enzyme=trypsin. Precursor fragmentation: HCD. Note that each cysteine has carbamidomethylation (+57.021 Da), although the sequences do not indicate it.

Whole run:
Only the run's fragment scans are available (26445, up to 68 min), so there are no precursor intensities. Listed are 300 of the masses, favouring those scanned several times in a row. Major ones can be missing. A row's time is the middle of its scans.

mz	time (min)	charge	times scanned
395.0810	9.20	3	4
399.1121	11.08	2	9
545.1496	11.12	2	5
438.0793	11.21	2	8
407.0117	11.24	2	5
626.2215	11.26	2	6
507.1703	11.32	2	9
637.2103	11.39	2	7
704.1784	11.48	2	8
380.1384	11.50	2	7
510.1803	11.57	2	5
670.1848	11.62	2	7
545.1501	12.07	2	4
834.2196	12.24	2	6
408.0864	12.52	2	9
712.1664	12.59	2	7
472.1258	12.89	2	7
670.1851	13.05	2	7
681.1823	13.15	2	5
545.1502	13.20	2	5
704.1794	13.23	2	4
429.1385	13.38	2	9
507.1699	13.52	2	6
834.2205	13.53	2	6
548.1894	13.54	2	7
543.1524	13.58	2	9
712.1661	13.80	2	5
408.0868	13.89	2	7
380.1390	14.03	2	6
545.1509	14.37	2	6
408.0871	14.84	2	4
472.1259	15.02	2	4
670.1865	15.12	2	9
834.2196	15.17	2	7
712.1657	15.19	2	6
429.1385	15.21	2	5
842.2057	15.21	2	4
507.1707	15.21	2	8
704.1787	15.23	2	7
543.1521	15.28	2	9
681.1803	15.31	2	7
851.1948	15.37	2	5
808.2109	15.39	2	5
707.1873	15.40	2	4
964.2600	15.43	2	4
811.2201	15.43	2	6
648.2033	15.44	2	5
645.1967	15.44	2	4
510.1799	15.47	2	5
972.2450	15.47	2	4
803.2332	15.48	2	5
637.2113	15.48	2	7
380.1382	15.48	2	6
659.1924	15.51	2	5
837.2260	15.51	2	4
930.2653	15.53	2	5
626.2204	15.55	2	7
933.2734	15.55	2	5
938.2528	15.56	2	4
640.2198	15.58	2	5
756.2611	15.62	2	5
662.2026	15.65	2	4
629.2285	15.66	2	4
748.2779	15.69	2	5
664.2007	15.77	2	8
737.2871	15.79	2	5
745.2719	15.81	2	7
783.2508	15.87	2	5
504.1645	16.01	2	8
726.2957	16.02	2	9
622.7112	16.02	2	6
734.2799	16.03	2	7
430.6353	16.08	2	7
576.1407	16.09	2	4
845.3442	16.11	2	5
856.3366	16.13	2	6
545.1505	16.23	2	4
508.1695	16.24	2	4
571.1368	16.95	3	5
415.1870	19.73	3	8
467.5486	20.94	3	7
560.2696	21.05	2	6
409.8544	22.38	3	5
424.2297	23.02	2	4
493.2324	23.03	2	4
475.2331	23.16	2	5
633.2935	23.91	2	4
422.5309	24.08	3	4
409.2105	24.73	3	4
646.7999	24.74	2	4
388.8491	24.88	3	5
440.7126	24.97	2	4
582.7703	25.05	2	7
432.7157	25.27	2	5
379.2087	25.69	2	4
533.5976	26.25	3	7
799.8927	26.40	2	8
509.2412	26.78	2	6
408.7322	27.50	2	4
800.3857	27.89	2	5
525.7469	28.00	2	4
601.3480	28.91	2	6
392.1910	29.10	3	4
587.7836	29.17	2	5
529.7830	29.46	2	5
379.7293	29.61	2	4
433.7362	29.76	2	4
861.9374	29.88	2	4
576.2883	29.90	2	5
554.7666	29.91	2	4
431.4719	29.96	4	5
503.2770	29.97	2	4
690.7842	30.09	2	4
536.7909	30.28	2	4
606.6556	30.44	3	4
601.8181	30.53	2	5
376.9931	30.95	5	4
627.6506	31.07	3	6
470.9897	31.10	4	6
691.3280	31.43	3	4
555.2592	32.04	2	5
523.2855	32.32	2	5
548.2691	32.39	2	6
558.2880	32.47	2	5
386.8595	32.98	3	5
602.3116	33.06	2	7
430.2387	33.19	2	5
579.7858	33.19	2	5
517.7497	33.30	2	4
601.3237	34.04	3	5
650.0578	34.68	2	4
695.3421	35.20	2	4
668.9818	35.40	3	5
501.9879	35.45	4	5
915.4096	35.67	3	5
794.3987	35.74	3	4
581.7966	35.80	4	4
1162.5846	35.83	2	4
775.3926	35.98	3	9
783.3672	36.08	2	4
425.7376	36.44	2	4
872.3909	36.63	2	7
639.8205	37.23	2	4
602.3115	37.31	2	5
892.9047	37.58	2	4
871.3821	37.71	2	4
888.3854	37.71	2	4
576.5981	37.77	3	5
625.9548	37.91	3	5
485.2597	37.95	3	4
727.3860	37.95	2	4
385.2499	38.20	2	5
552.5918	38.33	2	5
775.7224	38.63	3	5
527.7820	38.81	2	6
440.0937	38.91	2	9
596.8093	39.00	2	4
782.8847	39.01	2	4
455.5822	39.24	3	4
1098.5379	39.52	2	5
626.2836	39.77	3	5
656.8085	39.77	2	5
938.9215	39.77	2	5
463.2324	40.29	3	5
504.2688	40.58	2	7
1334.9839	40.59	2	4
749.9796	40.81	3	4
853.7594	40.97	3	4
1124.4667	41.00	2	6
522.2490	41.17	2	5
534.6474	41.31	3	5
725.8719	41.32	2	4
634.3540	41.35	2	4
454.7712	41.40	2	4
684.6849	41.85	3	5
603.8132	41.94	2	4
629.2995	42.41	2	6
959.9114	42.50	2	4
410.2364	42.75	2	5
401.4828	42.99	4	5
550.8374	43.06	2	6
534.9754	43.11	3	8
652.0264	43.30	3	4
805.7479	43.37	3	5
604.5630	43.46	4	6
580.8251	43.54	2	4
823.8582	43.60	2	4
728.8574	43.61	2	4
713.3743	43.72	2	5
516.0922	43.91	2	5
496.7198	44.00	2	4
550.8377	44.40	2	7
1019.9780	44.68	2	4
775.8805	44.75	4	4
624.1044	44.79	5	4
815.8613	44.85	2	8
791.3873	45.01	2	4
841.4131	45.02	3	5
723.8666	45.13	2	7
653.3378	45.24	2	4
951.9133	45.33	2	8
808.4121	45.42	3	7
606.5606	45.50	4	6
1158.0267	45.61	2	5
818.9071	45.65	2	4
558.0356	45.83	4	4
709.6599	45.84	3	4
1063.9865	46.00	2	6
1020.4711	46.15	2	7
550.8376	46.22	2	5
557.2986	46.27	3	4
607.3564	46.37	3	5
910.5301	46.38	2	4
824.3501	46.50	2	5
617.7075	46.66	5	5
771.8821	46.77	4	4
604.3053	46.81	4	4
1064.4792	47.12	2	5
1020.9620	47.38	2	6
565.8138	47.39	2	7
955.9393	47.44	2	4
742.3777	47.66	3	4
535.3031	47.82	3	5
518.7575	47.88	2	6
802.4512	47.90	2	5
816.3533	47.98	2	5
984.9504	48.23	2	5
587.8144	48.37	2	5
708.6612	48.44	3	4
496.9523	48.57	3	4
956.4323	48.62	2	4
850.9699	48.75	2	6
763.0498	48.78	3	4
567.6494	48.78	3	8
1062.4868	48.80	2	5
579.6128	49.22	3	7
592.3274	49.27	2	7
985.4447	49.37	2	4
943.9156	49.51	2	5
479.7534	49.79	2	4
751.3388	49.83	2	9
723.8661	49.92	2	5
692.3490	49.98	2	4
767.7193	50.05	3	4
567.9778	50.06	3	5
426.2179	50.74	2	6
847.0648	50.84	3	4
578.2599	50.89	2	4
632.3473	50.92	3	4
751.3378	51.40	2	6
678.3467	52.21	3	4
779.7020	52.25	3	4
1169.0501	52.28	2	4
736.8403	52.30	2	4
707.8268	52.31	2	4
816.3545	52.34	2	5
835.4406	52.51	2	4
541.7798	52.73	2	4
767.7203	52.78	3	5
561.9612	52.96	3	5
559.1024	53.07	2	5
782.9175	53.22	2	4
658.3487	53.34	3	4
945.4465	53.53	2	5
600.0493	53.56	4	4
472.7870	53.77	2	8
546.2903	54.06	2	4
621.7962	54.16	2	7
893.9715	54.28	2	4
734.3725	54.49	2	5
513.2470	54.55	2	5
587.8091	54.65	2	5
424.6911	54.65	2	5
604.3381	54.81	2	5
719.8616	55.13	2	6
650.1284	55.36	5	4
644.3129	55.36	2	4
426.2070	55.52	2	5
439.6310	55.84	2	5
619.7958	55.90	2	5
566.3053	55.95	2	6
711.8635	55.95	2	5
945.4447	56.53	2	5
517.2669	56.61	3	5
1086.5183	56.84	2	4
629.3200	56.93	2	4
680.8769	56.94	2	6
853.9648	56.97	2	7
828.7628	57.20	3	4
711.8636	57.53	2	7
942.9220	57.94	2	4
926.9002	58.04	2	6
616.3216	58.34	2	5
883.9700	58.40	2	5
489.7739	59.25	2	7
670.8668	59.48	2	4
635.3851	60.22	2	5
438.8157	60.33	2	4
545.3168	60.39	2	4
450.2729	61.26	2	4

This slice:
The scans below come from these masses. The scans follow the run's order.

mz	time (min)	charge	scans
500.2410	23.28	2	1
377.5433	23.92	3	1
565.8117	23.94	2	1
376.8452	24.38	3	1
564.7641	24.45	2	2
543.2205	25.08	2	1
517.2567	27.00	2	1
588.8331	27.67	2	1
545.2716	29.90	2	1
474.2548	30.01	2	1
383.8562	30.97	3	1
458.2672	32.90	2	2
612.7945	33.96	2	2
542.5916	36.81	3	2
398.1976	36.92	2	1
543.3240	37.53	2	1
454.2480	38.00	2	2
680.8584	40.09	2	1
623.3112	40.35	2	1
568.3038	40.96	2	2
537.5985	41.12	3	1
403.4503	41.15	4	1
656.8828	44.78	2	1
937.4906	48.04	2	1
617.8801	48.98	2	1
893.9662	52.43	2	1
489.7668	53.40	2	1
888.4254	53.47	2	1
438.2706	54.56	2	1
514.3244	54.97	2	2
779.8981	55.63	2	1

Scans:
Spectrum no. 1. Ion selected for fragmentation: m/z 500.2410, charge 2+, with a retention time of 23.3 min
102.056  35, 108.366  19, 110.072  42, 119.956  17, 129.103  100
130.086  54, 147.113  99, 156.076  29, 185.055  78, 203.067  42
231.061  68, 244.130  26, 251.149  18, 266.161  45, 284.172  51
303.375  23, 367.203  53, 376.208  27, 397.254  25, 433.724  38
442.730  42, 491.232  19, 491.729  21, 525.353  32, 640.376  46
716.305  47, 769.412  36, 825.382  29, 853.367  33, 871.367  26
Likeliest peptide: DDEDKIHK
Certainty: confident
Peak labels:
102.056  35 [E immonium], 108.366  19 [n/a], 110.072  42 [H immonium], 119.956  17 [n/a], 129.103  100 [y1-H2O]
130.086  54 [y1-NH3], 147.113  99 [y1], 156.076  29 [n/a], 185.055  78 [n/a], 203.067  42 [a2]
231.061  68 [b2], 244.130  26 [internal DK], 251.149  18 [internal IH], 266.161  45 [y2-H2O], 284.172  51 [y2]
303.375  23 [n/a], 367.203  53 [n/a], 376.208  27 [y6-H2O^2], 397.254  25 [y3], 433.724  38 [y7-H2O^2]
442.730  42 [y7^2], 491.232  19 [parent-H2O^2], 491.729  21 [parent-NH3^2], 525.353  32 [y4], 640.376  46 [y5]
716.305  47 [b6], 769.412  36 [y6], 825.382  29 [n/a], 853.367  33 [b7], 871.367  26 [n/a]

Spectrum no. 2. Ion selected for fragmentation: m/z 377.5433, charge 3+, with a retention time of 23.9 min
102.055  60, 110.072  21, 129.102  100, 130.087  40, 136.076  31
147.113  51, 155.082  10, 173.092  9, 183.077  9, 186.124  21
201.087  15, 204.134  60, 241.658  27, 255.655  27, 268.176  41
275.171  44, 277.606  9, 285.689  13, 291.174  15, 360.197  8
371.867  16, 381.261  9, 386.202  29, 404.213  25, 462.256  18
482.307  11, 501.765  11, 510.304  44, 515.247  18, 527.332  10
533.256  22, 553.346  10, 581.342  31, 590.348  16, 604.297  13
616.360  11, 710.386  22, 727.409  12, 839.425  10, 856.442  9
Likeliest peptide: KRLEAEEAGK
Certainty: confident
Peak labels:
102.055  60 [E immonium], 110.072  21 [n/a], 129.102  100 [y1-H2O], 130.087  40 [y1-NH3], 136.076  31 [n/a]
147.113  51 [y1], 155.082  10 [n/a], 173.092  9 [internal EA-CO], 183.077  9 [internal EA-H2O], 186.124  21 [y2-H2O]
201.087  15 [internal EA], 204.134  60 [y2], 241.658  27 [n/a], 255.655  27 [b4-NH3^2], 268.176  41 [b2-NH3]
275.171  44 [y3], 277.606  9 [n/a], 285.689  13 [n/a], 291.174  15 [b5-NH3^2], 360.197  8 [n/a]
371.867  16 [parent-NH3^3], 381.261  9 [b3-NH3], 386.202  29 [y4-H2O], 404.213  25 [y4], 462.256  18 [n/a]
482.307  11 [n/a], 501.765  11 [y9^2], 510.304  44 [b4-NH3], 515.247  18 [y5-H2O], 527.332  10 [b4]
533.256  22 [y5], 553.346  10 [n/a], 581.342  31 [b5-NH3], 590.348  16 [n/a], 604.297  13 [y6]
616.360  11 [n/a], 710.386  22 [b6-NH3], 727.409  12 [b6], 839.425  10 [b7-NH3], 856.442  9 [n/a]

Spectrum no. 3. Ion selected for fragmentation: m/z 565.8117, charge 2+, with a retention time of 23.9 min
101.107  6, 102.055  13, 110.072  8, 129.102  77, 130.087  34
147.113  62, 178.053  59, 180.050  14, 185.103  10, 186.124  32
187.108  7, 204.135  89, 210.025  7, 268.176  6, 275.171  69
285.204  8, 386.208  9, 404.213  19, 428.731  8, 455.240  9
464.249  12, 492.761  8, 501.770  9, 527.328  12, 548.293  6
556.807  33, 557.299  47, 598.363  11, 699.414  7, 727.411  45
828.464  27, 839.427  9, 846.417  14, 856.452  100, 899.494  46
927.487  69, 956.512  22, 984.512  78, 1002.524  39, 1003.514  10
Same neutral mass as scan 2, in a different charge state and at about the same time. The peaks in common include that scan's b4, b6, y1, y2, y3, y4 and y9^2.
Likeliest peptide: KRLEAEEAGK
Certainty: confident
Peak labels:
101.107  6 [a1], 102.055  13 [E immonium], 110.072  8 [n/a], 129.102  77 [y1-H2O], 130.087  34 [y1-NH3]
147.113  62 [y1], 178.053  59 [n/a], 180.050  14 [n/a], 185.103  10 [n/a], 186.124  32 [y2-H2O]
187.108  7 [y2-NH3], 204.135  89 [y2], 210.025  7 [n/a], 268.176  6 [b2-NH3], 275.171  69 [y3]
285.204  8 [b2], 386.208  9 [y4-H2O], 404.213  19 [y4], 428.731  8 [b7^2], 455.240  9 [b8-H2O^2]
464.249  12 [b8^2], 492.761  8 [b9^2], 501.770  9 [y9^2], 527.328  12 [b4], 548.293  6 [n/a]
556.807  33 [parent-H2O^2], 557.299  47 [parent-NH3^2], 598.363  11 [b5], 699.414  7 [a6], 727.411  45 [b6]
828.464  27 [a7], 839.427  9 [b7-NH3], 846.417  14 [y8], 856.452  100 [b7], 899.494  46 [a8]
927.487  69 [b8], 956.512  22 [a9], 984.512  78 [b9], 1002.524  39 [y9], 1003.514  10 [n/a]

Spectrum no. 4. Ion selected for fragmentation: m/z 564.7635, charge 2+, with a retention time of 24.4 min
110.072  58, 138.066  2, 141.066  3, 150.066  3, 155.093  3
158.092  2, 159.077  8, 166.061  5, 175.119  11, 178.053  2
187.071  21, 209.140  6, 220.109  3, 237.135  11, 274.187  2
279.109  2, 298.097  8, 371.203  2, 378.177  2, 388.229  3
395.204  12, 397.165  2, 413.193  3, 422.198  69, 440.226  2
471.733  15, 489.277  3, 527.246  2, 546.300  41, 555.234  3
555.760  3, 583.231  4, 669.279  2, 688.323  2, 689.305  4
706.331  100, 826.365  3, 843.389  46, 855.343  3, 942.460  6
Likeliest peptide: GEVHCGTNVR
Certainty: confident
Peak labels:
110.072  58 [H immonium], 138.066  2 [n/a], 141.066  3 [n/a], 150.066  3 [n/a], 155.093  3 [n/a]
158.092  2 [y1-NH3], 159.077  8 [a2], 166.061  5 [n/a], 175.119  11 [y1], 178.053  2 [n/a]
187.071  21 [b2], 209.140  6 [internal VH-CO], 220.109  3 [n/a], 237.135  11 [internal VH], 274.187  2 [y2]
279.109  2 [n/a], 298.097  8 [internal HC], 371.203  2 [y3-NH3], 378.177  2 [n/a], 388.229  3 [y3]
395.204  12 [n/a], 397.165  2 [internal VHC], 413.193  3 [y7-H2O^2], 422.198  69 [y7^2], 440.226  2 [n/a]
471.733  15 [y8^2], 489.277  3 [y4], 527.246  2 [y9-H2O^2], 546.300  41 [y5], 555.234  3 [a5]
555.760  3 [parent-H2O^2], 583.231  4 [b5], 669.279  2 [n/a], 688.323  2 [y6-H2O], 689.305  4 [y6-NH3]
706.331  100 [y6], 826.365  3 [y7-NH3], 843.389  46 [y7], 855.343  3 [b8], 942.460  6 [y8]

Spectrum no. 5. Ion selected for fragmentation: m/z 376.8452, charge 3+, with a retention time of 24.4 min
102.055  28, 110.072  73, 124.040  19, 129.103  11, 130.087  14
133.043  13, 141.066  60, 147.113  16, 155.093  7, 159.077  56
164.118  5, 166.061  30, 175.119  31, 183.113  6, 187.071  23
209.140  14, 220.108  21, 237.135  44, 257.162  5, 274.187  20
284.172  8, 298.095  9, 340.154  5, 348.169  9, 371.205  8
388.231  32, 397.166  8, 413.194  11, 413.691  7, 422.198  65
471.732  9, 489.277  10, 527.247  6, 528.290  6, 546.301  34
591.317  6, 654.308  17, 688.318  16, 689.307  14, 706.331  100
Same neutral mass as scan 4, in a different charge state and at about the same time. Recurring here: scan 4's y1, y2, y3, y4, y5, y6, y7^2 and y8^2.
Likeliest peptide: GEVHCGTNVR
Certainty: confident
Peak labels:
102.055  28 [E immonium], 110.072  73 [H immonium], 124.040  19 [n/a], 129.103  11 [n/a], 130.087  14 [n/a]
133.043  13 [C(cam) immonium], 141.066  60 [n/a], 147.113  16 [n/a], 155.093  7 [n/a], 159.077  56 [a2]
164.118  5 [n/a], 166.061  30 [n/a], 175.119  31 [y1], 183.113  6 [n/a], 187.071  23 [b2]
209.140  14 [internal VH-CO], 220.108  21 [n/a], 237.135  44 [internal VH], 257.162  5 [y2-NH3], 274.187  20 [y2]
284.172  8 [n/a], 298.095  9 [internal HC], 340.154  5 [n/a], 348.169  9 [n/a], 371.205  8 [y3-NH3]
388.231  32 [y3], 397.166  8 [internal VHC], 413.194  11 [y7-H2O^2], 413.691  7 [n/a], 422.198  65 [y7^2]
471.732  9 [y8^2], 489.277  10 [y4], 527.247  6 [y9-H2O^2], 528.290  6 [y5-H2O], 546.301  34 [y5]
591.317  6 [n/a], 654.308  17 [n/a], 688.318  16 [y6-H2O], 689.307  14 [y6-NH3], 706.331  100 [y6]

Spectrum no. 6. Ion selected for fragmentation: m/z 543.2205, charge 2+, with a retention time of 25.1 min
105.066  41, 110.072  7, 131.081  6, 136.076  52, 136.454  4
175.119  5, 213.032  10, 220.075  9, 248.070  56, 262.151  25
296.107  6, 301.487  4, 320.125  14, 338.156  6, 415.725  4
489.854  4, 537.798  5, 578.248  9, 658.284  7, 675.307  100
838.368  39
Likeliest peptide: SCYPSNDSR
Certainty: confident
Peak labels:
105.066  41 [n/a], 110.072  7 [n/a], 131.081  6 [n/a], 136.076  52 [Y immonium], 136.454  4 [n/a]
175.119  5 [y1], 213.032  10 [n/a], 220.075  9 [a2], 248.070  56 [b2], 262.151  25 [y2]
296.107  6 [n/a], 301.487  4 [n/a], 320.125  14 [n/a], 338.156  6 [y6^2], 415.725  4 [n/a]
489.854  4 [n/a], 537.798  5 [n/a], 578.248  9 [y5], 658.284  7 [y6-NH3], 675.307  100 [y6]
838.368  39 [y7]

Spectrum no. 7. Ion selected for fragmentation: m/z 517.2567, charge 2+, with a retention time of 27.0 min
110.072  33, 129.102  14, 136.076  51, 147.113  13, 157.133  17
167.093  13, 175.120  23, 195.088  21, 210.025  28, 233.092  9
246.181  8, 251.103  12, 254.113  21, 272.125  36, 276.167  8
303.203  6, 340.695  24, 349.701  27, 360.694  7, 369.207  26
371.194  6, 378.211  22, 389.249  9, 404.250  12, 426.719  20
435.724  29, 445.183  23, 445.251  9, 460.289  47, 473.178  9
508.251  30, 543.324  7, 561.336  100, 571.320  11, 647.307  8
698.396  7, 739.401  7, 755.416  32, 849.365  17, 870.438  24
Likeliest peptide: YDGHTALTR
Certainty: confident
Peak labels:
110.072  33 [H immonium], 129.102  14 [n/a], 136.076  51 [Y immonium], 147.113  13 [n/a], 157.133  17 [n/a]
167.093  13 [internal GH-CO], 175.120  23 [y1], 195.088  21 [internal GH], 210.025  28 [n/a], 233.092  9 [n/a]
246.181  8 [n/a], 251.103  12 [a2], 254.113  21 [n/a], 272.125  36 [n/a], 276.167  8 [y2]
303.203  6 [n/a], 340.695  24 [y6-H2O^2], 349.701  27 [y6^2], 360.694  7 [n/a], 369.207  26 [y7-H2O^2]
371.194  6 [n/a], 378.211  22 [y7^2], 389.249  9 [y3], 404.250  12 [n/a], 426.719  20 [y8-H2O^2]
435.724  29 [y8^2], 445.183  23 [a4], 445.251  9 [n/a], 460.289  47 [y4], 473.178  9 [b4]
508.251  30 [parent-H2O^2], 543.324  7 [y5-H2O], 561.336  100 [y5], 571.320  11 [n/a], 647.307  8 [n/a]
698.396  7 [y6], 739.401  7 [n/a], 755.416  32 [y7], 849.365  17 [n/a], 870.438  24 [y8]

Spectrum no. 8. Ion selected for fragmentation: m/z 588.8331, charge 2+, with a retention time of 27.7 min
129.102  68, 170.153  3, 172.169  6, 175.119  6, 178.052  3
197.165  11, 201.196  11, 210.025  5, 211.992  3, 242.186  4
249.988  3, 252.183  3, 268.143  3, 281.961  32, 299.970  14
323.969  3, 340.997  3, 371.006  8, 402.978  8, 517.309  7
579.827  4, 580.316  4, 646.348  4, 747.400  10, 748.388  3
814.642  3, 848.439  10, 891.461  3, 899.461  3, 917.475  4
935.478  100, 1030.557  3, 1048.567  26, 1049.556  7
Likeliest peptide: KISTTETLQR
Certainty: confident
Peak labels:
129.102  68 [n/a], 170.153  3 [n/a], 172.169  6 [n/a], 175.119  6 [y1], 178.052  3 [n/a]
197.165  11 [n/a], 201.196  11 [n/a], 210.025  5 [n/a], 211.992  3 [n/a], 242.186  4 [b2]
249.988  3 [n/a], 252.183  3 [n/a], 268.143  3 [n/a], 281.961  32 [n/a], 299.970  14 [n/a]
323.969  3 [n/a], 340.997  3 [n/a], 371.006  8 [n/a], 402.978  8 [n/a], 517.309  7 [y4]
579.827  4 [parent-H2O^2], 580.316  4 [parent-NH3^2], 646.348  4 [y5], 747.400  10 [y6], 748.388  3 [n/a]
814.642  3 [n/a], 848.439  10 [y7], 891.461  3 [n/a], 899.461  3 [n/a], 917.475  4 [y8-H2O]
935.478  100 [y8], 1030.557  3 [y9-H2O], 1048.567  26 [y9], 1049.556  7 [n/a]

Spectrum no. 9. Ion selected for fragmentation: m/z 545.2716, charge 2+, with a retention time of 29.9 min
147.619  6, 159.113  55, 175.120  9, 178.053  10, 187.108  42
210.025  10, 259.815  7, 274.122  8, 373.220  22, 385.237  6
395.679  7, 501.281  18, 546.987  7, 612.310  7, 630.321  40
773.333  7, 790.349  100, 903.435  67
Likeliest peptide: SVICEQPTR
Certainty: confident
Peak labels:
147.619  6 [n/a], 159.113  55 [a2], 175.120  9 [y1], 178.053  10 [n/a], 187.108  42 [b2]
210.025  10 [n/a], 259.815  7 [n/a], 274.122  8 [internal IC], 373.220  22 [y3], 385.237  6 [n/a]
395.679  7 [y6^2], 501.281  18 [y4], 546.987  7 [n/a], 612.310  7 [y5-H2O], 630.321  40 [y5]
773.333  7 [y6-NH3], 790.349  100 [y6], 903.435  67 [y7]

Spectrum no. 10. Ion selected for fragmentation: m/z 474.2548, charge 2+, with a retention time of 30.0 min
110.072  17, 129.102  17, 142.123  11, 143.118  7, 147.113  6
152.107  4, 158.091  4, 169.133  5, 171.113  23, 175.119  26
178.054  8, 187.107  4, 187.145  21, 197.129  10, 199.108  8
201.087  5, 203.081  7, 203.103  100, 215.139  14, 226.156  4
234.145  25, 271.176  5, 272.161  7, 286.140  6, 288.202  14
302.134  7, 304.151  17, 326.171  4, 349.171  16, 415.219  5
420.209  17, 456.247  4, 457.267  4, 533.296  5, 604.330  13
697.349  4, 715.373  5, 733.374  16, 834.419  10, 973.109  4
Likeliest peptide: LTEAIAN[Deamidated]SK
Certainty: confident
Peak labels:
110.072  17 [n/a], 129.102  17 [y1-H2O], 142.123  11 [n/a], 143.118  7 [n/a], 147.113  6 [y1]
152.107  4 [n/a], 158.091  4 [n/a], 169.133  5 [n/a], 171.113  23 [n/a], 175.119  26 [n/a]
178.054  8 [n/a], 187.107  4 [n/a], 187.145  21 [a2], 197.129  10 [b2-H2O], 199.108  8 [n/a]
201.087  5 [n/a], 203.081  7 [n/a], 203.103  100 [n/a], 215.139  14 [b2], 226.156  4 [n/a]
234.145  25 [y2], 271.176  5 [n/a], 272.161  7 [n/a], 286.140  6 [n/a], 288.202  14 [n/a]
302.134  7 [internal TEA], 304.151  17 [n/a], 326.171  4 [b3-H2O], 349.171  16 [y3], 415.219  5 [b4]
420.209  17 [y4], 456.247  4 [n/a], 457.267  4 [n/a], 533.296  5 [y5], 604.330  13 [y6]
697.349  4 [n/a], 715.373  5 [n/a], 733.374  16 [y7], 834.419  10 [y8], 973.109  4 [n/a]

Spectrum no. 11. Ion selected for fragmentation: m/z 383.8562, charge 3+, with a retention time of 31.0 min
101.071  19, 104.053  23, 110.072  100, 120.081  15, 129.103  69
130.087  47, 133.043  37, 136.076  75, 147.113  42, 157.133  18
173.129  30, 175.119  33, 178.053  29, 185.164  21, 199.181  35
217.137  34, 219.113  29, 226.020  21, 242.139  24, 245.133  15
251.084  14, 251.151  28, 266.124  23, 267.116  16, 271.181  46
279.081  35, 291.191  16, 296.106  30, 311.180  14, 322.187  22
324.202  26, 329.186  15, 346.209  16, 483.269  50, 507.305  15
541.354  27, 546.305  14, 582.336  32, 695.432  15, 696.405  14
Likeliest peptide: CYMLVHQAK
Certainty: confident
Peak labels:
101.071  19 [Q immonium], 104.053  23 [M immonium], 110.072  100 [H immonium], 120.081  15 [n/a], 129.103  69 [y1-H2O]
130.087  47 [y1-NH3], 133.043  37 [a1], 136.076  75 [Y immonium], 147.113  42 [y1], 157.133  18 [n/a]
173.129  30 [n/a], 175.119  33 [n/a], 178.053  29 [n/a], 185.164  21 [n/a], 199.181  35 [n/a]
217.137  34 [internal ML-CO], 219.113  29 [n/a], 226.020  21 [n/a], 242.139  24 [y4^2], 245.133  15 [internal ML]
251.084  14 [n/a], 251.151  28 [n/a], 266.124  23 [internal HQ], 267.116  16 [n/a], 271.181  46 [n/a]
279.081  35 [n/a], 291.191  16 [n/a], 296.106  30 [a2], 311.180  14 [n/a], 322.187  22 [n/a]
324.202  26 [n/a], 329.186  15 [y3-NH3], 346.209  16 [y3], 483.269  50 [y4], 507.305  15 [n/a]
541.354  27 [n/a], 546.305  14 [n/a], 582.336  32 [y5], 695.432  15 [y6], 696.405  14 [n/a]

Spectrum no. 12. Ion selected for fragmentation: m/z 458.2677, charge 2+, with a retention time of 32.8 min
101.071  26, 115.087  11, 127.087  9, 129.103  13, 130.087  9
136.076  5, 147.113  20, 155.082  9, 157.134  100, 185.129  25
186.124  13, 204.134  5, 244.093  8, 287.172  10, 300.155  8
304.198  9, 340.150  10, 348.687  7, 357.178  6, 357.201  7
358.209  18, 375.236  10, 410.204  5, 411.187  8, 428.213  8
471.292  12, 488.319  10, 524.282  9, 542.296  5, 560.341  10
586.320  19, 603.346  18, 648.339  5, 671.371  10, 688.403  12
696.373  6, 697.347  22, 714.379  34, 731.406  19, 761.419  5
Likeliest peptide: ALQDLAR[Deamidated]K
Certainty: fairly confident
Peak labels:
101.071  26 [Q immonium], 115.087  11 [n/a], 127.087  9 [n/a], 129.103  13 [y1-H2O], 130.087  9 [y1-NH3]
136.076  5 [n/a], 147.113  20 [y1], 155.082  9 [n/a], 157.134  100 [a2], 185.129  25 [b2]
186.124  13 [n/a], 204.134  5 [n/a], 244.093  8 [internal QD], 287.172  10 [y2-NH3], 300.155  8 [internal DLA]
304.198  9 [y2], 340.150  10 [n/a], 348.687  7 [n/a], 357.178  6 [internal LQD], 357.201  7 [y6-H2O^2]
358.209  18 [y3-NH3], 375.236  10 [y3], 410.204  5 [b4-H2O], 411.187  8 [b4-NH3], 428.213  8 [b4]
471.292  12 [y4-NH3], 488.319  10 [y4], 524.282  9 [n/a], 542.296  5 [n/a], 560.341  10 [n/a]
586.320  19 [y5-NH3], 603.346  18 [y5], 648.339  5 [n/a], 671.371  10 [n/a], 688.403  12 [n/a]
696.373  6 [n/a], 697.347  22 [n/a], 714.379  34 [y6-NH3], 731.406  19 [y6], 761.419  5 [n/a]

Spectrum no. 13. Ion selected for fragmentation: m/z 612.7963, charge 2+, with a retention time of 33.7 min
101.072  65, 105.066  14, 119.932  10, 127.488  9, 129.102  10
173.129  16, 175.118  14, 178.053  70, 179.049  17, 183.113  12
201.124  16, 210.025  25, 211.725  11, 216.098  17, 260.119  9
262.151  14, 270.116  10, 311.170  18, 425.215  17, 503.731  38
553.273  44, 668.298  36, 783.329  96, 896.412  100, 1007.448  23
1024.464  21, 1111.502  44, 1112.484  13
Likeliest peptide: LSQLDDQYSR
Certainty: confident
Peak labels:
101.072  65 [Q immonium], 105.066  14 [n/a], 119.932  10 [n/a], 127.488  9 [n/a], 129.102  10 [n/a]
173.129  16 [a2], 175.118  14 [y1], 178.053  70 [n/a], 179.049  17 [n/a], 183.113  12 [b2-H2O]
201.124  16 [b2], 210.025  25 [n/a], 211.725  11 [n/a], 216.098  17 [internal SQ], 260.119  9 [n/a]
262.151  14 [y2], 270.116  10 [n/a], 311.170  18 [b3-H2O], 425.215  17 [y3], 503.731  38 [y8-H2O^2]
553.273  44 [y4], 668.298  36 [y5], 783.329  96 [y6], 896.412  100 [y7], 1007.448  23 [y8-NH3]
1024.464  21 [y8], 1111.502  44 [y9], 1112.484  13 [n/a]

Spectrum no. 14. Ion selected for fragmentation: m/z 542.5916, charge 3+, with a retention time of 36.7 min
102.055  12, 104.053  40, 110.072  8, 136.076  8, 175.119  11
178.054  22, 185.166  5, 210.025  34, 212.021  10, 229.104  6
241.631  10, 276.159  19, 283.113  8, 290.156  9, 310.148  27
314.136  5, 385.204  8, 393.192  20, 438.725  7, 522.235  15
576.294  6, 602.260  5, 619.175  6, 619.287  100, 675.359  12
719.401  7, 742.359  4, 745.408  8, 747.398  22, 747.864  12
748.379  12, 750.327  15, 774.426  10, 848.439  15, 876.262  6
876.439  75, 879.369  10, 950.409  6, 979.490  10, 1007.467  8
Likeliest peptide: MPRPPPAEMPESMR
Certainty: confident
Peak labels:
102.055  12 [E immonium], 104.053  40 [M immonium], 110.072  8 [n/a], 136.076  8 [n/a], 175.119  11 [y1]
178.054  22 [n/a], 185.166  5 [n/a], 210.025  34 [n/a], 212.021  10 [n/a], 229.104  6 [b2]
241.631  10 [b4^2], 276.159  19 [n/a], 283.113  8 [n/a], 290.156  9 [b5^2], 310.148  27 [y5^2]
314.136  5 [internal PES], 385.204  8 [b3], 393.192  20 [y3], 438.725  7 [b8^2], 522.235  15 [y4]
576.294  6 [n/a], 602.260  5 [y5-NH3], 619.175  6 [n/a], 619.287  100 [y5], 675.359  12 [n/a]
719.401  7 [a7], 742.359  4 [n/a], 745.408  8 [n/a], 747.398  22 [b7], 747.864  12 [y13^2]
748.379  12 [n/a], 750.327  15 [y6], 774.426  10 [n/a], 848.439  15 [n/a], 876.262  6 [n/a]
876.439  75 [b8], 879.369  10 [y7], 950.409  6 [y8], 979.490  10 [n/a], 1007.467  8 [n/a]

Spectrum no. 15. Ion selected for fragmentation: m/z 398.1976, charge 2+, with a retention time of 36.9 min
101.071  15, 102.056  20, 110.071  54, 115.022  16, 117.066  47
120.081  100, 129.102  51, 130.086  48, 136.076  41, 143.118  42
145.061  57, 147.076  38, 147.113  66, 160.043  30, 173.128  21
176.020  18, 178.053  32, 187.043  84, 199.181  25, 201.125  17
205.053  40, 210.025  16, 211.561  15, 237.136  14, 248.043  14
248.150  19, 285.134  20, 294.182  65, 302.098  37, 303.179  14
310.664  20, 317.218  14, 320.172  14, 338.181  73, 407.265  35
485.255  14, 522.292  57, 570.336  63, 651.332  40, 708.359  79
Likeliest peptide: SGEDLFK
Certainty: confident
Peak labels:
101.071  15 [n/a], 102.056  20 [E immonium], 110.071  54 [n/a], 115.022  16 [n/a], 117.066  47 [a2]
120.081  100 [F immonium], 129.102  51 [y1-H2O], 130.086  48 [y1-NH3], 136.076  41 [n/a], 143.118  42 [n/a]
145.061  57 [b2], 147.076  38 [n/a], 147.113  66 [y1], 160.043  30 [n/a], 173.128  21 [n/a]
176.020  18 [n/a], 178.053  32 [n/a], 187.043  84 [n/a], 199.181  25 [n/a], 201.125  17 [n/a]
205.053  40 [n/a], 210.025  16 [n/a], 211.561  15 [n/a], 237.136  14 [n/a], 248.043  14 [n/a]
248.150  19 [n/a], 285.134  20 [n/a], 294.182  65 [y2], 302.098  37 [internal GED], 303.179  14 [n/a]
310.664  20 [n/a], 317.218  14 [n/a], 320.172  14 [n/a], 338.181  73 [n/a], 407.265  35 [y3]
485.255  14 [n/a], 522.292  57 [y4], 570.336  63 [n/a], 651.332  40 [y5], 708.359  79 [y6]

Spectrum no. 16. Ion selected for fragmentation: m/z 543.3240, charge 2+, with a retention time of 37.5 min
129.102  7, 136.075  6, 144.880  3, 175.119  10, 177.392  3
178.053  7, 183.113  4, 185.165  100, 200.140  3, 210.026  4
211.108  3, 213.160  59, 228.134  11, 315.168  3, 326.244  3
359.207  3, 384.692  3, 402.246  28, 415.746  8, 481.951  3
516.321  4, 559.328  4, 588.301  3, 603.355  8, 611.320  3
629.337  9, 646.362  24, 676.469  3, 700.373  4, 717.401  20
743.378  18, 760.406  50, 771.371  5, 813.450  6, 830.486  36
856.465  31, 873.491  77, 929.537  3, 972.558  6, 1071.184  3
Likeliest peptide: unassigned

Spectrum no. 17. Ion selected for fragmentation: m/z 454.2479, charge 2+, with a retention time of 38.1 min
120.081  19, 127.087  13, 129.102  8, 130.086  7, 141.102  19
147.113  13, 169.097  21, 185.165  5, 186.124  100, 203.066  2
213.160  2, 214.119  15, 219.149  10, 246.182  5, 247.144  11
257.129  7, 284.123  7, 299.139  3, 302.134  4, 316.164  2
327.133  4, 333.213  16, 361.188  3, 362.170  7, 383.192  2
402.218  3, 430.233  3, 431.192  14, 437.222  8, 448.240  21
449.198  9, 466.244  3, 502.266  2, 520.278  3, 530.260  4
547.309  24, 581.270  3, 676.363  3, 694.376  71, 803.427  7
Likeliest peptide: NVFVDSVK
Certainty: confident
Peak labels:
120.081  19 [F immonium], 127.087  13 [n/a], 129.102  8 [y1-H2O], 130.086  7 [y1-NH3], 141.102  19 [n/a]
147.113  13 [y1], 169.097  21 [n/a], 185.165  5 [n/a], 186.124  100 [a2], 203.066  2 [internal DS]
213.160  2 [n/a], 214.119  15 [b2], 219.149  10 [internal VF-CO], 246.182  5 [y2], 247.144  11 [internal VF]
257.129  7 [n/a], 284.123  7 [internal VDS-H2O], 299.139  3 [n/a], 302.134  4 [internal VDS], 316.164  2 [n/a]
327.133  4 [n/a], 333.213  16 [y3], 361.188  3 [b3], 362.170  7 [internal FVD], 383.192  2 [n/a]
402.218  3 [n/a], 430.233  3 [y4-H2O], 431.192  14 [n/a], 437.222  8 [n/a], 448.240  21 [y4]
449.198  9 [n/a], 466.244  3 [n/a], 502.266  2 [n/a], 520.278  3 [n/a], 530.260  4 [n/a]
547.309  24 [y5], 581.270  3 [n/a], 676.363  3 [y6-H2O], 694.376  71 [y6], 803.427  7 [n/a]

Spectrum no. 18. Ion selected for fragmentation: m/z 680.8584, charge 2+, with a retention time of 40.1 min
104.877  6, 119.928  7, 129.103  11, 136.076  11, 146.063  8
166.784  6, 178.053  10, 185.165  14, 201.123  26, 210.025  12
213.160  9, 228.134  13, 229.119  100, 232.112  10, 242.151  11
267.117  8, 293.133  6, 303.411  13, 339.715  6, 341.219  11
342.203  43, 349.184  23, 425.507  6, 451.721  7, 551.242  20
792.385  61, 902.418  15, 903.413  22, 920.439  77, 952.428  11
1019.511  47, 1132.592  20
Likeliest peptide: VELVQIQSDSSR
Certainty: confident
Peak labels:
104.877  6 [n/a], 119.928  7 [n/a], 129.103  11 [n/a], 136.076  11 [n/a], 146.063  8 [n/a]
166.784  6 [n/a], 178.053  10 [n/a], 185.165  14 [internal LV-CO], 201.123  26 [a2], 210.025  12 [n/a]
213.160  9 [internal LV], 228.134  13 [internal VQ], 229.119  100 [b2], 232.112  10 [n/a], 242.151  11 [internal QI]
267.117  8 [n/a], 293.133  6 [n/a], 303.411  13 [n/a], 339.715  6 [n/a], 341.219  11 [internal LVQ]
342.203  43 [b3], 349.184  23 [y3], 425.507  6 [n/a], 451.721  7 [y8-H2O^2], 551.242  20 [y5]
792.385  61 [y7], 902.418  15 [n/a], 903.413  22 [y8-NH3], 920.439  77 [y8], 952.428  11 [n/a]
1019.511  47 [y9], 1132.592  20 [y10]

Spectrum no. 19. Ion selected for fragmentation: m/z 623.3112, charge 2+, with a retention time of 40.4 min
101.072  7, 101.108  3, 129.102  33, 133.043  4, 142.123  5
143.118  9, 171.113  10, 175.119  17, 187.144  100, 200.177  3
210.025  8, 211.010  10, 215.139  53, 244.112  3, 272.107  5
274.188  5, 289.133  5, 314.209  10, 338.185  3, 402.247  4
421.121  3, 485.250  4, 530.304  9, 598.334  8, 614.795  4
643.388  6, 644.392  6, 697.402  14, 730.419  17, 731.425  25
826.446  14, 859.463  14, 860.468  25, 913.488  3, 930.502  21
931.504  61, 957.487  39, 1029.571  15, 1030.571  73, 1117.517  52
Likeliest peptide: KCMEVLFYR
Certainty: confident
Peak labels:
101.072  7 [n/a], 101.108  3 [a1], 129.102  33 [n/a], 133.043  4 [C(cam) immonium], 142.123  5 [n/a]
143.118  9 [n/a], 171.113  10 [n/a], 175.119  17 [y1], 187.144  100 [n/a], 200.177  3 [n/a]
210.025  8 [n/a], 211.010  10 [n/a], 215.139  53 [n/a], 244.112  3 [n/a], 272.107  5 [b2-NH3]
274.188  5 [n/a], 289.133  5 [b2], 314.209  10 [n/a], 338.185  3 [y2], 402.247  4 [n/a]
421.121  3 [internal CME], 485.250  4 [y3], 530.304  9 [n/a], 598.334  8 [y4], 614.795  4 [parent-NH3^2]
643.388  6 [n/a], 644.392  6 [n/a], 697.402  14 [y5], 730.419  17 [n/a], 731.425  25 [n/a]
826.446  14 [y6], 859.463  14 [n/a], 860.468  25 [n/a], 913.488  3 [n/a], 930.502  21 [n/a]
931.504  61 [n/a], 957.487  39 [y7], 1029.571  15 [n/a], 1030.571  73 [n/a], 1117.517  52 [y8]

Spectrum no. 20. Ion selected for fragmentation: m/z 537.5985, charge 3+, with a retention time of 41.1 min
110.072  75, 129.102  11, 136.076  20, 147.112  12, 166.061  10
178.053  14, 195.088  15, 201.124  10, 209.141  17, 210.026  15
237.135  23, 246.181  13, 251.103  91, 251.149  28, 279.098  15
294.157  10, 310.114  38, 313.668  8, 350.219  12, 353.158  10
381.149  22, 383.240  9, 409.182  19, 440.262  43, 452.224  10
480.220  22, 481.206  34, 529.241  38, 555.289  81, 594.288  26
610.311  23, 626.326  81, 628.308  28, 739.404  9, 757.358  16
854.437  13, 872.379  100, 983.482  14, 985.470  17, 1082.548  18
Likeliest peptide: DYIHVEDLADGHVK
Certainty: confident
Peak labels:
110.072  75 [H immonium], 129.102  11 [y1-H2O], 136.076  20 [Y immonium], 147.112  12 [y1], 166.061  10 [n/a]
178.053  14 [n/a], 195.088  15 [internal GH], 201.124  10 [n/a], 209.141  17 [internal HV-CO], 210.026  15 [n/a]
237.135  23 [internal HV], 246.181  13 [y2], 251.103  91 [a2], 251.149  28 [internal IH], 279.098  15 [b2]
294.157  10 [internal GHV], 310.114  38 [internal DGH], 313.668  8 [y6^2], 350.219  12 [internal IHV], 353.158  10 [n/a]
381.149  22 [internal ADGH], 383.240  9 [y3], 409.182  19 [internal DGHV], 440.262  43 [y4], 452.224  10 [n/a]
480.220  22 [n/a], 481.206  34 [internal HVED], 529.241  38 [b4], 555.289  81 [y5], 594.288  26 [n/a]
610.311  23 [y11^2], 626.326  81 [y6], 628.308  28 [b5], 739.404  9 [y7], 757.358  16 [b6]
854.437  13 [y8], 872.379  100 [b7], 983.482  14 [y9], 985.470  17 [b8], 1082.548  18 [y10]

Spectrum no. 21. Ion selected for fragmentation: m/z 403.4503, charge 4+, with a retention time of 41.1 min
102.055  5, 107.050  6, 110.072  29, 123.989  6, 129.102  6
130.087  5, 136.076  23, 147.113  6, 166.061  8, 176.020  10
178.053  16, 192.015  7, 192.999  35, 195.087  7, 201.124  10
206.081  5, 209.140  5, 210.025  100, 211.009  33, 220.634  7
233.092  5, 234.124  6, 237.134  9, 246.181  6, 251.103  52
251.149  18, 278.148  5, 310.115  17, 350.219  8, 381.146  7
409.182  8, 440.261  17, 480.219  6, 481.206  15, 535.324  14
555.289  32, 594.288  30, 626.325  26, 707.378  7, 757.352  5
The same neutral mass as scan 20, at another charge and at about the same time. Shared peaks include scan 20's b6, y1, y2, y4, y5 and y6.
Likeliest peptide: DYIHVEDLADGHVK
Certainty: fairly confident
Peak labels:
102.055  5 [E immonium], 107.050  6 [n/a], 110.072  29 [H immonium], 123.989  6 [n/a], 129.102  6 [y1-H2O]
130.087  5 [y1-NH3], 136.076  23 [Y immonium], 147.113  6 [y1], 166.061  8 [n/a], 176.020  10 [n/a]
178.053  16 [n/a], 192.015  7 [n/a], 192.999  35 [n/a], 195.087  7 [n/a], 201.124  10 [n/a]
206.081  5 [n/a], 209.140  5 [n/a], 210.025  100 [n/a], 211.009  33 [n/a], 220.634  7 [y4^2]
233.092  5 [n/a], 234.124  6 [n/a], 237.134  9 [n/a], 246.181  6 [y2], 251.103  52 [a2]
251.149  18 [n/a], 278.148  5 [y5^2], 310.115  17 [internal DGH], 350.219  8 [internal IHV], 381.146  7 [n/a]
409.182  8 [internal DGHV], 440.261  17 [y4], 480.219  6 [n/a], 481.206  15 [internal HVED], 535.324  14 [n/a]
555.289  32 [y5], 594.288  30 [n/a], 626.325  26 [y6], 707.378  7 [n/a], 757.352  5 [b6]

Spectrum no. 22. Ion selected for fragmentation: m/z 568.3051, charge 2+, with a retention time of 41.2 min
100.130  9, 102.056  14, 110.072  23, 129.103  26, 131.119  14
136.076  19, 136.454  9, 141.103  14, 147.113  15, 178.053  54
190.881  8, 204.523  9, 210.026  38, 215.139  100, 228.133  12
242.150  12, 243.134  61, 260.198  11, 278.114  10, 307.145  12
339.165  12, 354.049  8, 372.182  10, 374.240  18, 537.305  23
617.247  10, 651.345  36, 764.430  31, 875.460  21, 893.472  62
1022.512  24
Likeliest peptide: LQ[Deamidated]ELNYNLK
Certainty: confident
Peak labels:
100.130  9 [n/a], 102.056  14 [E immonium], 110.072  23 [n/a], 129.103  26 [y1-H2O], 131.119  14 [n/a]
136.076  19 [Y immonium], 136.454  9 [n/a], 141.103  14 [n/a], 147.113  15 [y1], 178.053  54 [n/a]
190.881  8 [n/a], 204.523  9 [n/a], 210.026  38 [n/a], 215.139  100 [a2], 228.133  12 [internal LN]
242.150  12 [n/a], 243.134  61 [b2], 260.198  11 [y2], 278.114  10 [internal NY], 307.145  12 [n/a]
339.165  12 [n/a], 354.049  8 [n/a], 372.182  10 [b3], 374.240  18 [y3], 537.305  23 [y4]
617.247  10 [n/a], 651.345  36 [y5], 764.430  31 [y6], 875.460  21 [y7-H2O], 893.472  62 [y7]
1022.512  24 [y8]

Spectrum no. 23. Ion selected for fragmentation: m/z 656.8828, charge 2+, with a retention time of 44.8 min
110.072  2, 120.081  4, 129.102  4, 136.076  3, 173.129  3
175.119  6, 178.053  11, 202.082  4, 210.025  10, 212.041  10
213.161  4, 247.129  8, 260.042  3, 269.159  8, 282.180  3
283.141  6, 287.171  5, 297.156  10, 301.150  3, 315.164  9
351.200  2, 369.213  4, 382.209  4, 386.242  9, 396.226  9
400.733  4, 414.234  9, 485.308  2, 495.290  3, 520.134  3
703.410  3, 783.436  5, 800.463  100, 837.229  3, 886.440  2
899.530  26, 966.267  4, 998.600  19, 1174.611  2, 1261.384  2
Likeliest peptide: GGSIVVPGTGTLVR
Certainty: fairly confident
Peak labels:
110.072  2 [n/a], 120.081  4 [n/a], 129.102  4 [n/a], 136.076  3 [n/a], 173.129  3 [n/a]
175.119  6 [y1], 178.053  11 [n/a], 202.082  4 [b3], 210.025  10 [n/a], 212.041  10 [n/a]
213.161  4 [internal IV], 247.129  8 [n/a], 260.042  3 [n/a], 269.159  8 [n/a], 282.180  3 [n/a]
283.141  6 [n/a], 287.171  5 [a4], 297.156  10 [b4-H2O], 301.150  3 [n/a], 315.164  9 [b4]
351.200  2 [n/a], 369.213  4 [n/a], 382.209  4 [n/a], 386.242  9 [a5], 396.226  9 [b5-H2O]
400.733  4 [y8^2], 414.234  9 [b5], 485.308  2 [n/a], 495.290  3 [b6-H2O], 520.134  3 [n/a]
703.410  3 [y7], 783.436  5 [y8-NH3], 800.463  100 [y8], 837.229  3 [n/a], 886.440  2 [n/a]
899.530  26 [y9], 966.267  4 [n/a], 998.600  19 [y10], 1174.611  2 [n/a], 1261.384  2 [n/a]

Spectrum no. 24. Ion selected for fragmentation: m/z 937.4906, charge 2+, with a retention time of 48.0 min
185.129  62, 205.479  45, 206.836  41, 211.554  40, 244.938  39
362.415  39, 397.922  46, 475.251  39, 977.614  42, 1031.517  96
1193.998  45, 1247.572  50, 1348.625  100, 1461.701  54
Likeliest peptide: LAARITDTPTNIMNVDK at M+1
Certainty: doubtful
Other possibilities: LAARITDMPANIMNVDK at M+1 (doubtful)
Peak labels, assuming the first:
185.129  62 [b2], 205.479  45 [n/a], 206.836  41 [n/a], 211.554  40 [n/a], 244.938  39 [n/a]
362.415  39 [n/a], 397.922  46 [n/a], 475.251  39 [y4], 977.614  42 [n/a], 1031.517  96 [y9]
1193.998  45 [n/a], 1247.572  50 [y11], 1348.625  100 [y12], 1461.701  54 [y13]

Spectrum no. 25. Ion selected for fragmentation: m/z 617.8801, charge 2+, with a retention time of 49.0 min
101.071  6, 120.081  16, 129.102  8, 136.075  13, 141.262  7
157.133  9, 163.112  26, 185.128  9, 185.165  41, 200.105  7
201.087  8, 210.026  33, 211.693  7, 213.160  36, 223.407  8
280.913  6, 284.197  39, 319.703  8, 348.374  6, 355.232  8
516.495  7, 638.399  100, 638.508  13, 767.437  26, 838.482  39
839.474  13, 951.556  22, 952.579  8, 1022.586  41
Likeliest peptide: IVALAEPPVLGR
Certainty: leaning
Other possibilities: IVALAEPPVIGR (doubtful)
Peak labels, assuming the first:
101.071  6 [n/a], 120.081  16 [n/a], 129.102  8 [n/a], 136.075  13 [n/a], 141.262  7 [n/a]
157.133  9 [internal AL-CO], 163.112  26 [n/a], 185.128  9 [internal AL], 185.165  41 [a2], 200.105  7 [n/a]
201.087  8 [internal AE], 210.026  33 [n/a], 211.693  7 [n/a], 213.160  36 [b2], 223.407  8 [n/a]
280.913  6 [n/a], 284.197  39 [b3], 319.703  8 [y6^2], 348.374  6 [n/a], 355.232  8 [internal VALA]
516.495  7 [n/a], 638.399  100 [y6], 638.508  13 [n/a], 767.437  26 [y7], 838.482  39 [y8]
839.474  13 [n/a], 951.556  22 [y9], 952.579  8 [n/a], 1022.586  41 [y10]

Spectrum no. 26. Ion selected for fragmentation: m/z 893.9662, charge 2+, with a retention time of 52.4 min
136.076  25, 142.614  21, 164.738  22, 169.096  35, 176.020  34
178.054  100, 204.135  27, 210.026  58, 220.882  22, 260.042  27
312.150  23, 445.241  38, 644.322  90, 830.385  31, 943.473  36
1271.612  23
Likeliest peptide: APYLANTLLGEPDVEGK
Certainty: fairly confident
Peak labels:
136.076  25 [Y immonium], 142.614  21 [n/a], 164.738  22 [n/a], 169.096  35 [b2], 176.020  34 [n/a]
178.054  100 [n/a], 204.135  27 [y2], 210.026  58 [n/a], 220.882  22 [n/a], 260.042  27 [n/a]
312.150  23 [n/a], 445.241  38 [b4], 644.322  90 [y6], 830.385  31 [y8], 943.473  36 [y9]
1271.612  23 [n/a]

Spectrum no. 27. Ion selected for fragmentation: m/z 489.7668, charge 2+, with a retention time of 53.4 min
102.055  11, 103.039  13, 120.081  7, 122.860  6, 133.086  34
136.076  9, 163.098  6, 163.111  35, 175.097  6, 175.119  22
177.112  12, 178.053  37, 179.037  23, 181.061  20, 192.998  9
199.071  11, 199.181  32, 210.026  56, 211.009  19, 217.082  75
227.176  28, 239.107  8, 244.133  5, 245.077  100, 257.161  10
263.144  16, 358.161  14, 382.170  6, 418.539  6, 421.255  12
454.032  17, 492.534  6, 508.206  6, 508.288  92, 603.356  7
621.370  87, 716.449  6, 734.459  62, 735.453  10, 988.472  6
Likeliest peptide: DELLSFVR
Certainty: confident
Peak labels:
102.055  11 [E immonium], 103.039  13 [n/a], 120.081  7 [F immonium], 122.860  6 [n/a], 133.086  34 [n/a]
136.076  9 [n/a], 163.098  6 [n/a], 163.111  35 [n/a], 175.097  6 [n/a], 175.119  22 [y1]
177.112  12 [n/a], 178.053  37 [n/a], 179.037  23 [n/a], 181.061  20 [n/a], 192.998  9 [n/a]
199.071  11 [n/a], 199.181  32 [internal LL-CO], 210.026  56 [n/a], 211.009  19 [n/a], 217.082  75 [a2]
227.176  28 [internal LL], 239.107  8 [n/a], 244.133  5 [n/a], 245.077  100 [b2], 257.161  10 [y2-NH3]
263.144  16 [n/a], 358.161  14 [b3], 382.170  6 [n/a], 418.539  6 [n/a], 421.255  12 [y3]
454.032  17 [n/a], 492.534  6 [n/a], 508.206  6 [n/a], 508.288  92 [y4], 603.356  7 [y5-H2O]
621.370  87 [y5], 716.449  6 [y6-H2O], 734.459  62 [y6], 735.453  10 [n/a], 988.472  6 [n/a]

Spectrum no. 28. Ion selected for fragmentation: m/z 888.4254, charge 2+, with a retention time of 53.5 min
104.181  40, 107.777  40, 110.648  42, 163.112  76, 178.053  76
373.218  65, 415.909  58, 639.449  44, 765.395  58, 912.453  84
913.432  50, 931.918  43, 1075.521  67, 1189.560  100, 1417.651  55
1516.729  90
Likeliest peptide: QMVDLNYFGTAYPTR
Certainty: confident
Peak labels:
104.181  40 [n/a], 107.777  40 [n/a], 110.648  42 [n/a], 163.112  76 [n/a], 178.053  76 [n/a]
373.218  65 [y3], 415.909  58 [n/a], 639.449  44 [n/a], 765.395  58 [y7], 912.453  84 [y8]
913.432  50 [n/a], 931.918  43 [n/a], 1075.521  67 [y9], 1189.560  100 [y10], 1417.651  55 [y12]
1516.729  90 [y13]

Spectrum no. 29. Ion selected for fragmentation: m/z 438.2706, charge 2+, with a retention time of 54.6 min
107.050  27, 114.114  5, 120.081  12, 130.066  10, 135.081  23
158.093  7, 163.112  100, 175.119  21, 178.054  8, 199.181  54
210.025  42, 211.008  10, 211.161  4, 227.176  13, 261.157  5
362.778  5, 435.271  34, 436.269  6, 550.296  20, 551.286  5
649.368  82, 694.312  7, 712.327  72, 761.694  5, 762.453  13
Likeliest peptide: LIVDFLR
Certainty: fairly confident
Peak labels:
107.050  27 [n/a], 114.114  5 [n/a], 120.081  12 [F immonium], 130.066  10 [n/a], 135.081  23 [n/a]
158.093  7 [y1-NH3], 163.112  100 [n/a], 175.119  21 [y1], 178.054  8 [n/a], 199.181  54 [a2]
210.025  42 [n/a], 211.008  10 [n/a], 211.161  4 [n/a], 227.176  13 [b2], 261.157  5 [n/a]
362.778  5 [n/a], 435.271  34 [y3], 436.269  6 [n/a], 550.296  20 [y4], 551.286  5 [n/a]
649.368  82 [y5], 694.312  7 [n/a], 712.327  72 [n/a], 761.694  5 [n/a], 762.453  13 [y6]

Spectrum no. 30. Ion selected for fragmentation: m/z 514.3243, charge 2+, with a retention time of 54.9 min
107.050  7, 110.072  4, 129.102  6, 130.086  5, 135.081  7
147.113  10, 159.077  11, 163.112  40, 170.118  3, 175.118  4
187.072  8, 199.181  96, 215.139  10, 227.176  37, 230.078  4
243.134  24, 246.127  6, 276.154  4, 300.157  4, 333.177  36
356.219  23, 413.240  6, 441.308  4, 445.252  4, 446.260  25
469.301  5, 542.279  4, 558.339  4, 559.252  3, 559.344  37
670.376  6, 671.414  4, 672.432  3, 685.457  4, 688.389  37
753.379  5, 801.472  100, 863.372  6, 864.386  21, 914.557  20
Likeliest peptide: LLLELIGEK
Certainty: confident
Peak labels:
107.050  7 [n/a], 110.072  4 [n/a], 129.102  6 [y1-H2O], 130.086  5 [y1-NH3], 135.081  7 [n/a]
147.113  10 [y1], 159.077  11 [internal GE-CO], 163.112  40 [n/a], 170.118  3 [n/a], 175.118  4 [n/a]
187.072  8 [internal GE], 199.181  96 [a2], 215.139  10 [internal LE-CO], 227.176  37 [b2], 230.078  4 [n/a]
243.134  24 [internal LE], 246.127  6 [n/a], 276.154  4 [y2], 300.157  4 [internal IGE], 333.177  36 [y3]
356.219  23 [internal LLE], 413.240  6 [internal ELIG], 441.308  4 [a4], 445.252  4 [n/a], 446.260  25 [y4]
469.301  5 [b4], 542.279  4 [n/a], 558.339  4 [n/a], 559.252  3 [n/a], 559.344  37 [y5]
670.376  6 [y6-H2O], 671.414  4 [n/a], 672.432  3 [n/a], 685.457  4 [n/a], 688.389  37 [y6]
753.379  5 [n/a], 801.472  100 [y7], 863.372  6 [n/a], 864.386  21 [n/a], 914.557  20 [y8]

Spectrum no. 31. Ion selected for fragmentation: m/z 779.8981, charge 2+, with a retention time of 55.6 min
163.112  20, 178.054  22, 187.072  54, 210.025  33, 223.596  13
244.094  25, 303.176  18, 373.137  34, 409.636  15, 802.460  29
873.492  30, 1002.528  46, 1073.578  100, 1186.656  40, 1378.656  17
Likeliest peptide: DAGEIAEACLLLQR
Certainty: confident
Peak labels:
163.112  20 [n/a], 178.054  22 [n/a], 187.072  54 [b2], 210.025  33 [n/a], 223.596  13 [n/a]
244.094  25 [b3], 303.176  18 [y2], 373.137  34 [b4], 409.636  15 [n/a], 802.460  29 [y6]
873.492  30 [y7], 1002.528  46 [y8], 1073.578  100 [y9], 1186.656  40 [y10], 1378.656  17 [n/a]

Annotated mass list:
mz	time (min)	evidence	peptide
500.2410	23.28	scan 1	DDEDKIHK
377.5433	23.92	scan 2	KRLEAEEAGK
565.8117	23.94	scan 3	KRLEAEEAGK
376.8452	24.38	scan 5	GEVHCGTNVR
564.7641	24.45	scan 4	GEVHCGTNVR
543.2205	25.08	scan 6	SCYPSNDSR
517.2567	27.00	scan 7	YDGHTALTR
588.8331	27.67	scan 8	KISTTETLQR
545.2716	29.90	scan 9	SVICEQPTR
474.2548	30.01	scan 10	LTEAIAN[Deamidated]SK
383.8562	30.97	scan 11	CYMLVHQAK
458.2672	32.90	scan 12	ALQDLAR[Deamidated]K
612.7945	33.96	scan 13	LSQLDDQYSR
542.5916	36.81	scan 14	MPRPPPAEMPESMR
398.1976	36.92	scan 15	SGEDLFK
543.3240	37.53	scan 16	unknown
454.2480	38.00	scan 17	NVFVDSVK
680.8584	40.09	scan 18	VELVQIQSDSSR
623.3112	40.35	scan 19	KCMEVLFYR
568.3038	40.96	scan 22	LQ[Deamidated]ELNYNLK
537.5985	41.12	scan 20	DYIHVEDLADGHVK
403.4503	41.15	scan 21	DYIHVEDLADGHVK
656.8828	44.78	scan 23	GGSIVVPGTGTLVR
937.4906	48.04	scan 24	LAARITDTPTNIMNVDK at M+1 (only a guess)
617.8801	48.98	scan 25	IVALAEPPVLGR (I or L uncertain)
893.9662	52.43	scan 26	APYLANTLLGEPDVEGK
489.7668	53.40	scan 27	DELLSFVR
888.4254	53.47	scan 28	QMVDLNYFGTAYPTR
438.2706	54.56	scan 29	LIVDFLR
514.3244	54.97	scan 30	LLLELIGEK
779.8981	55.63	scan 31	DAGEIAEACLLLQR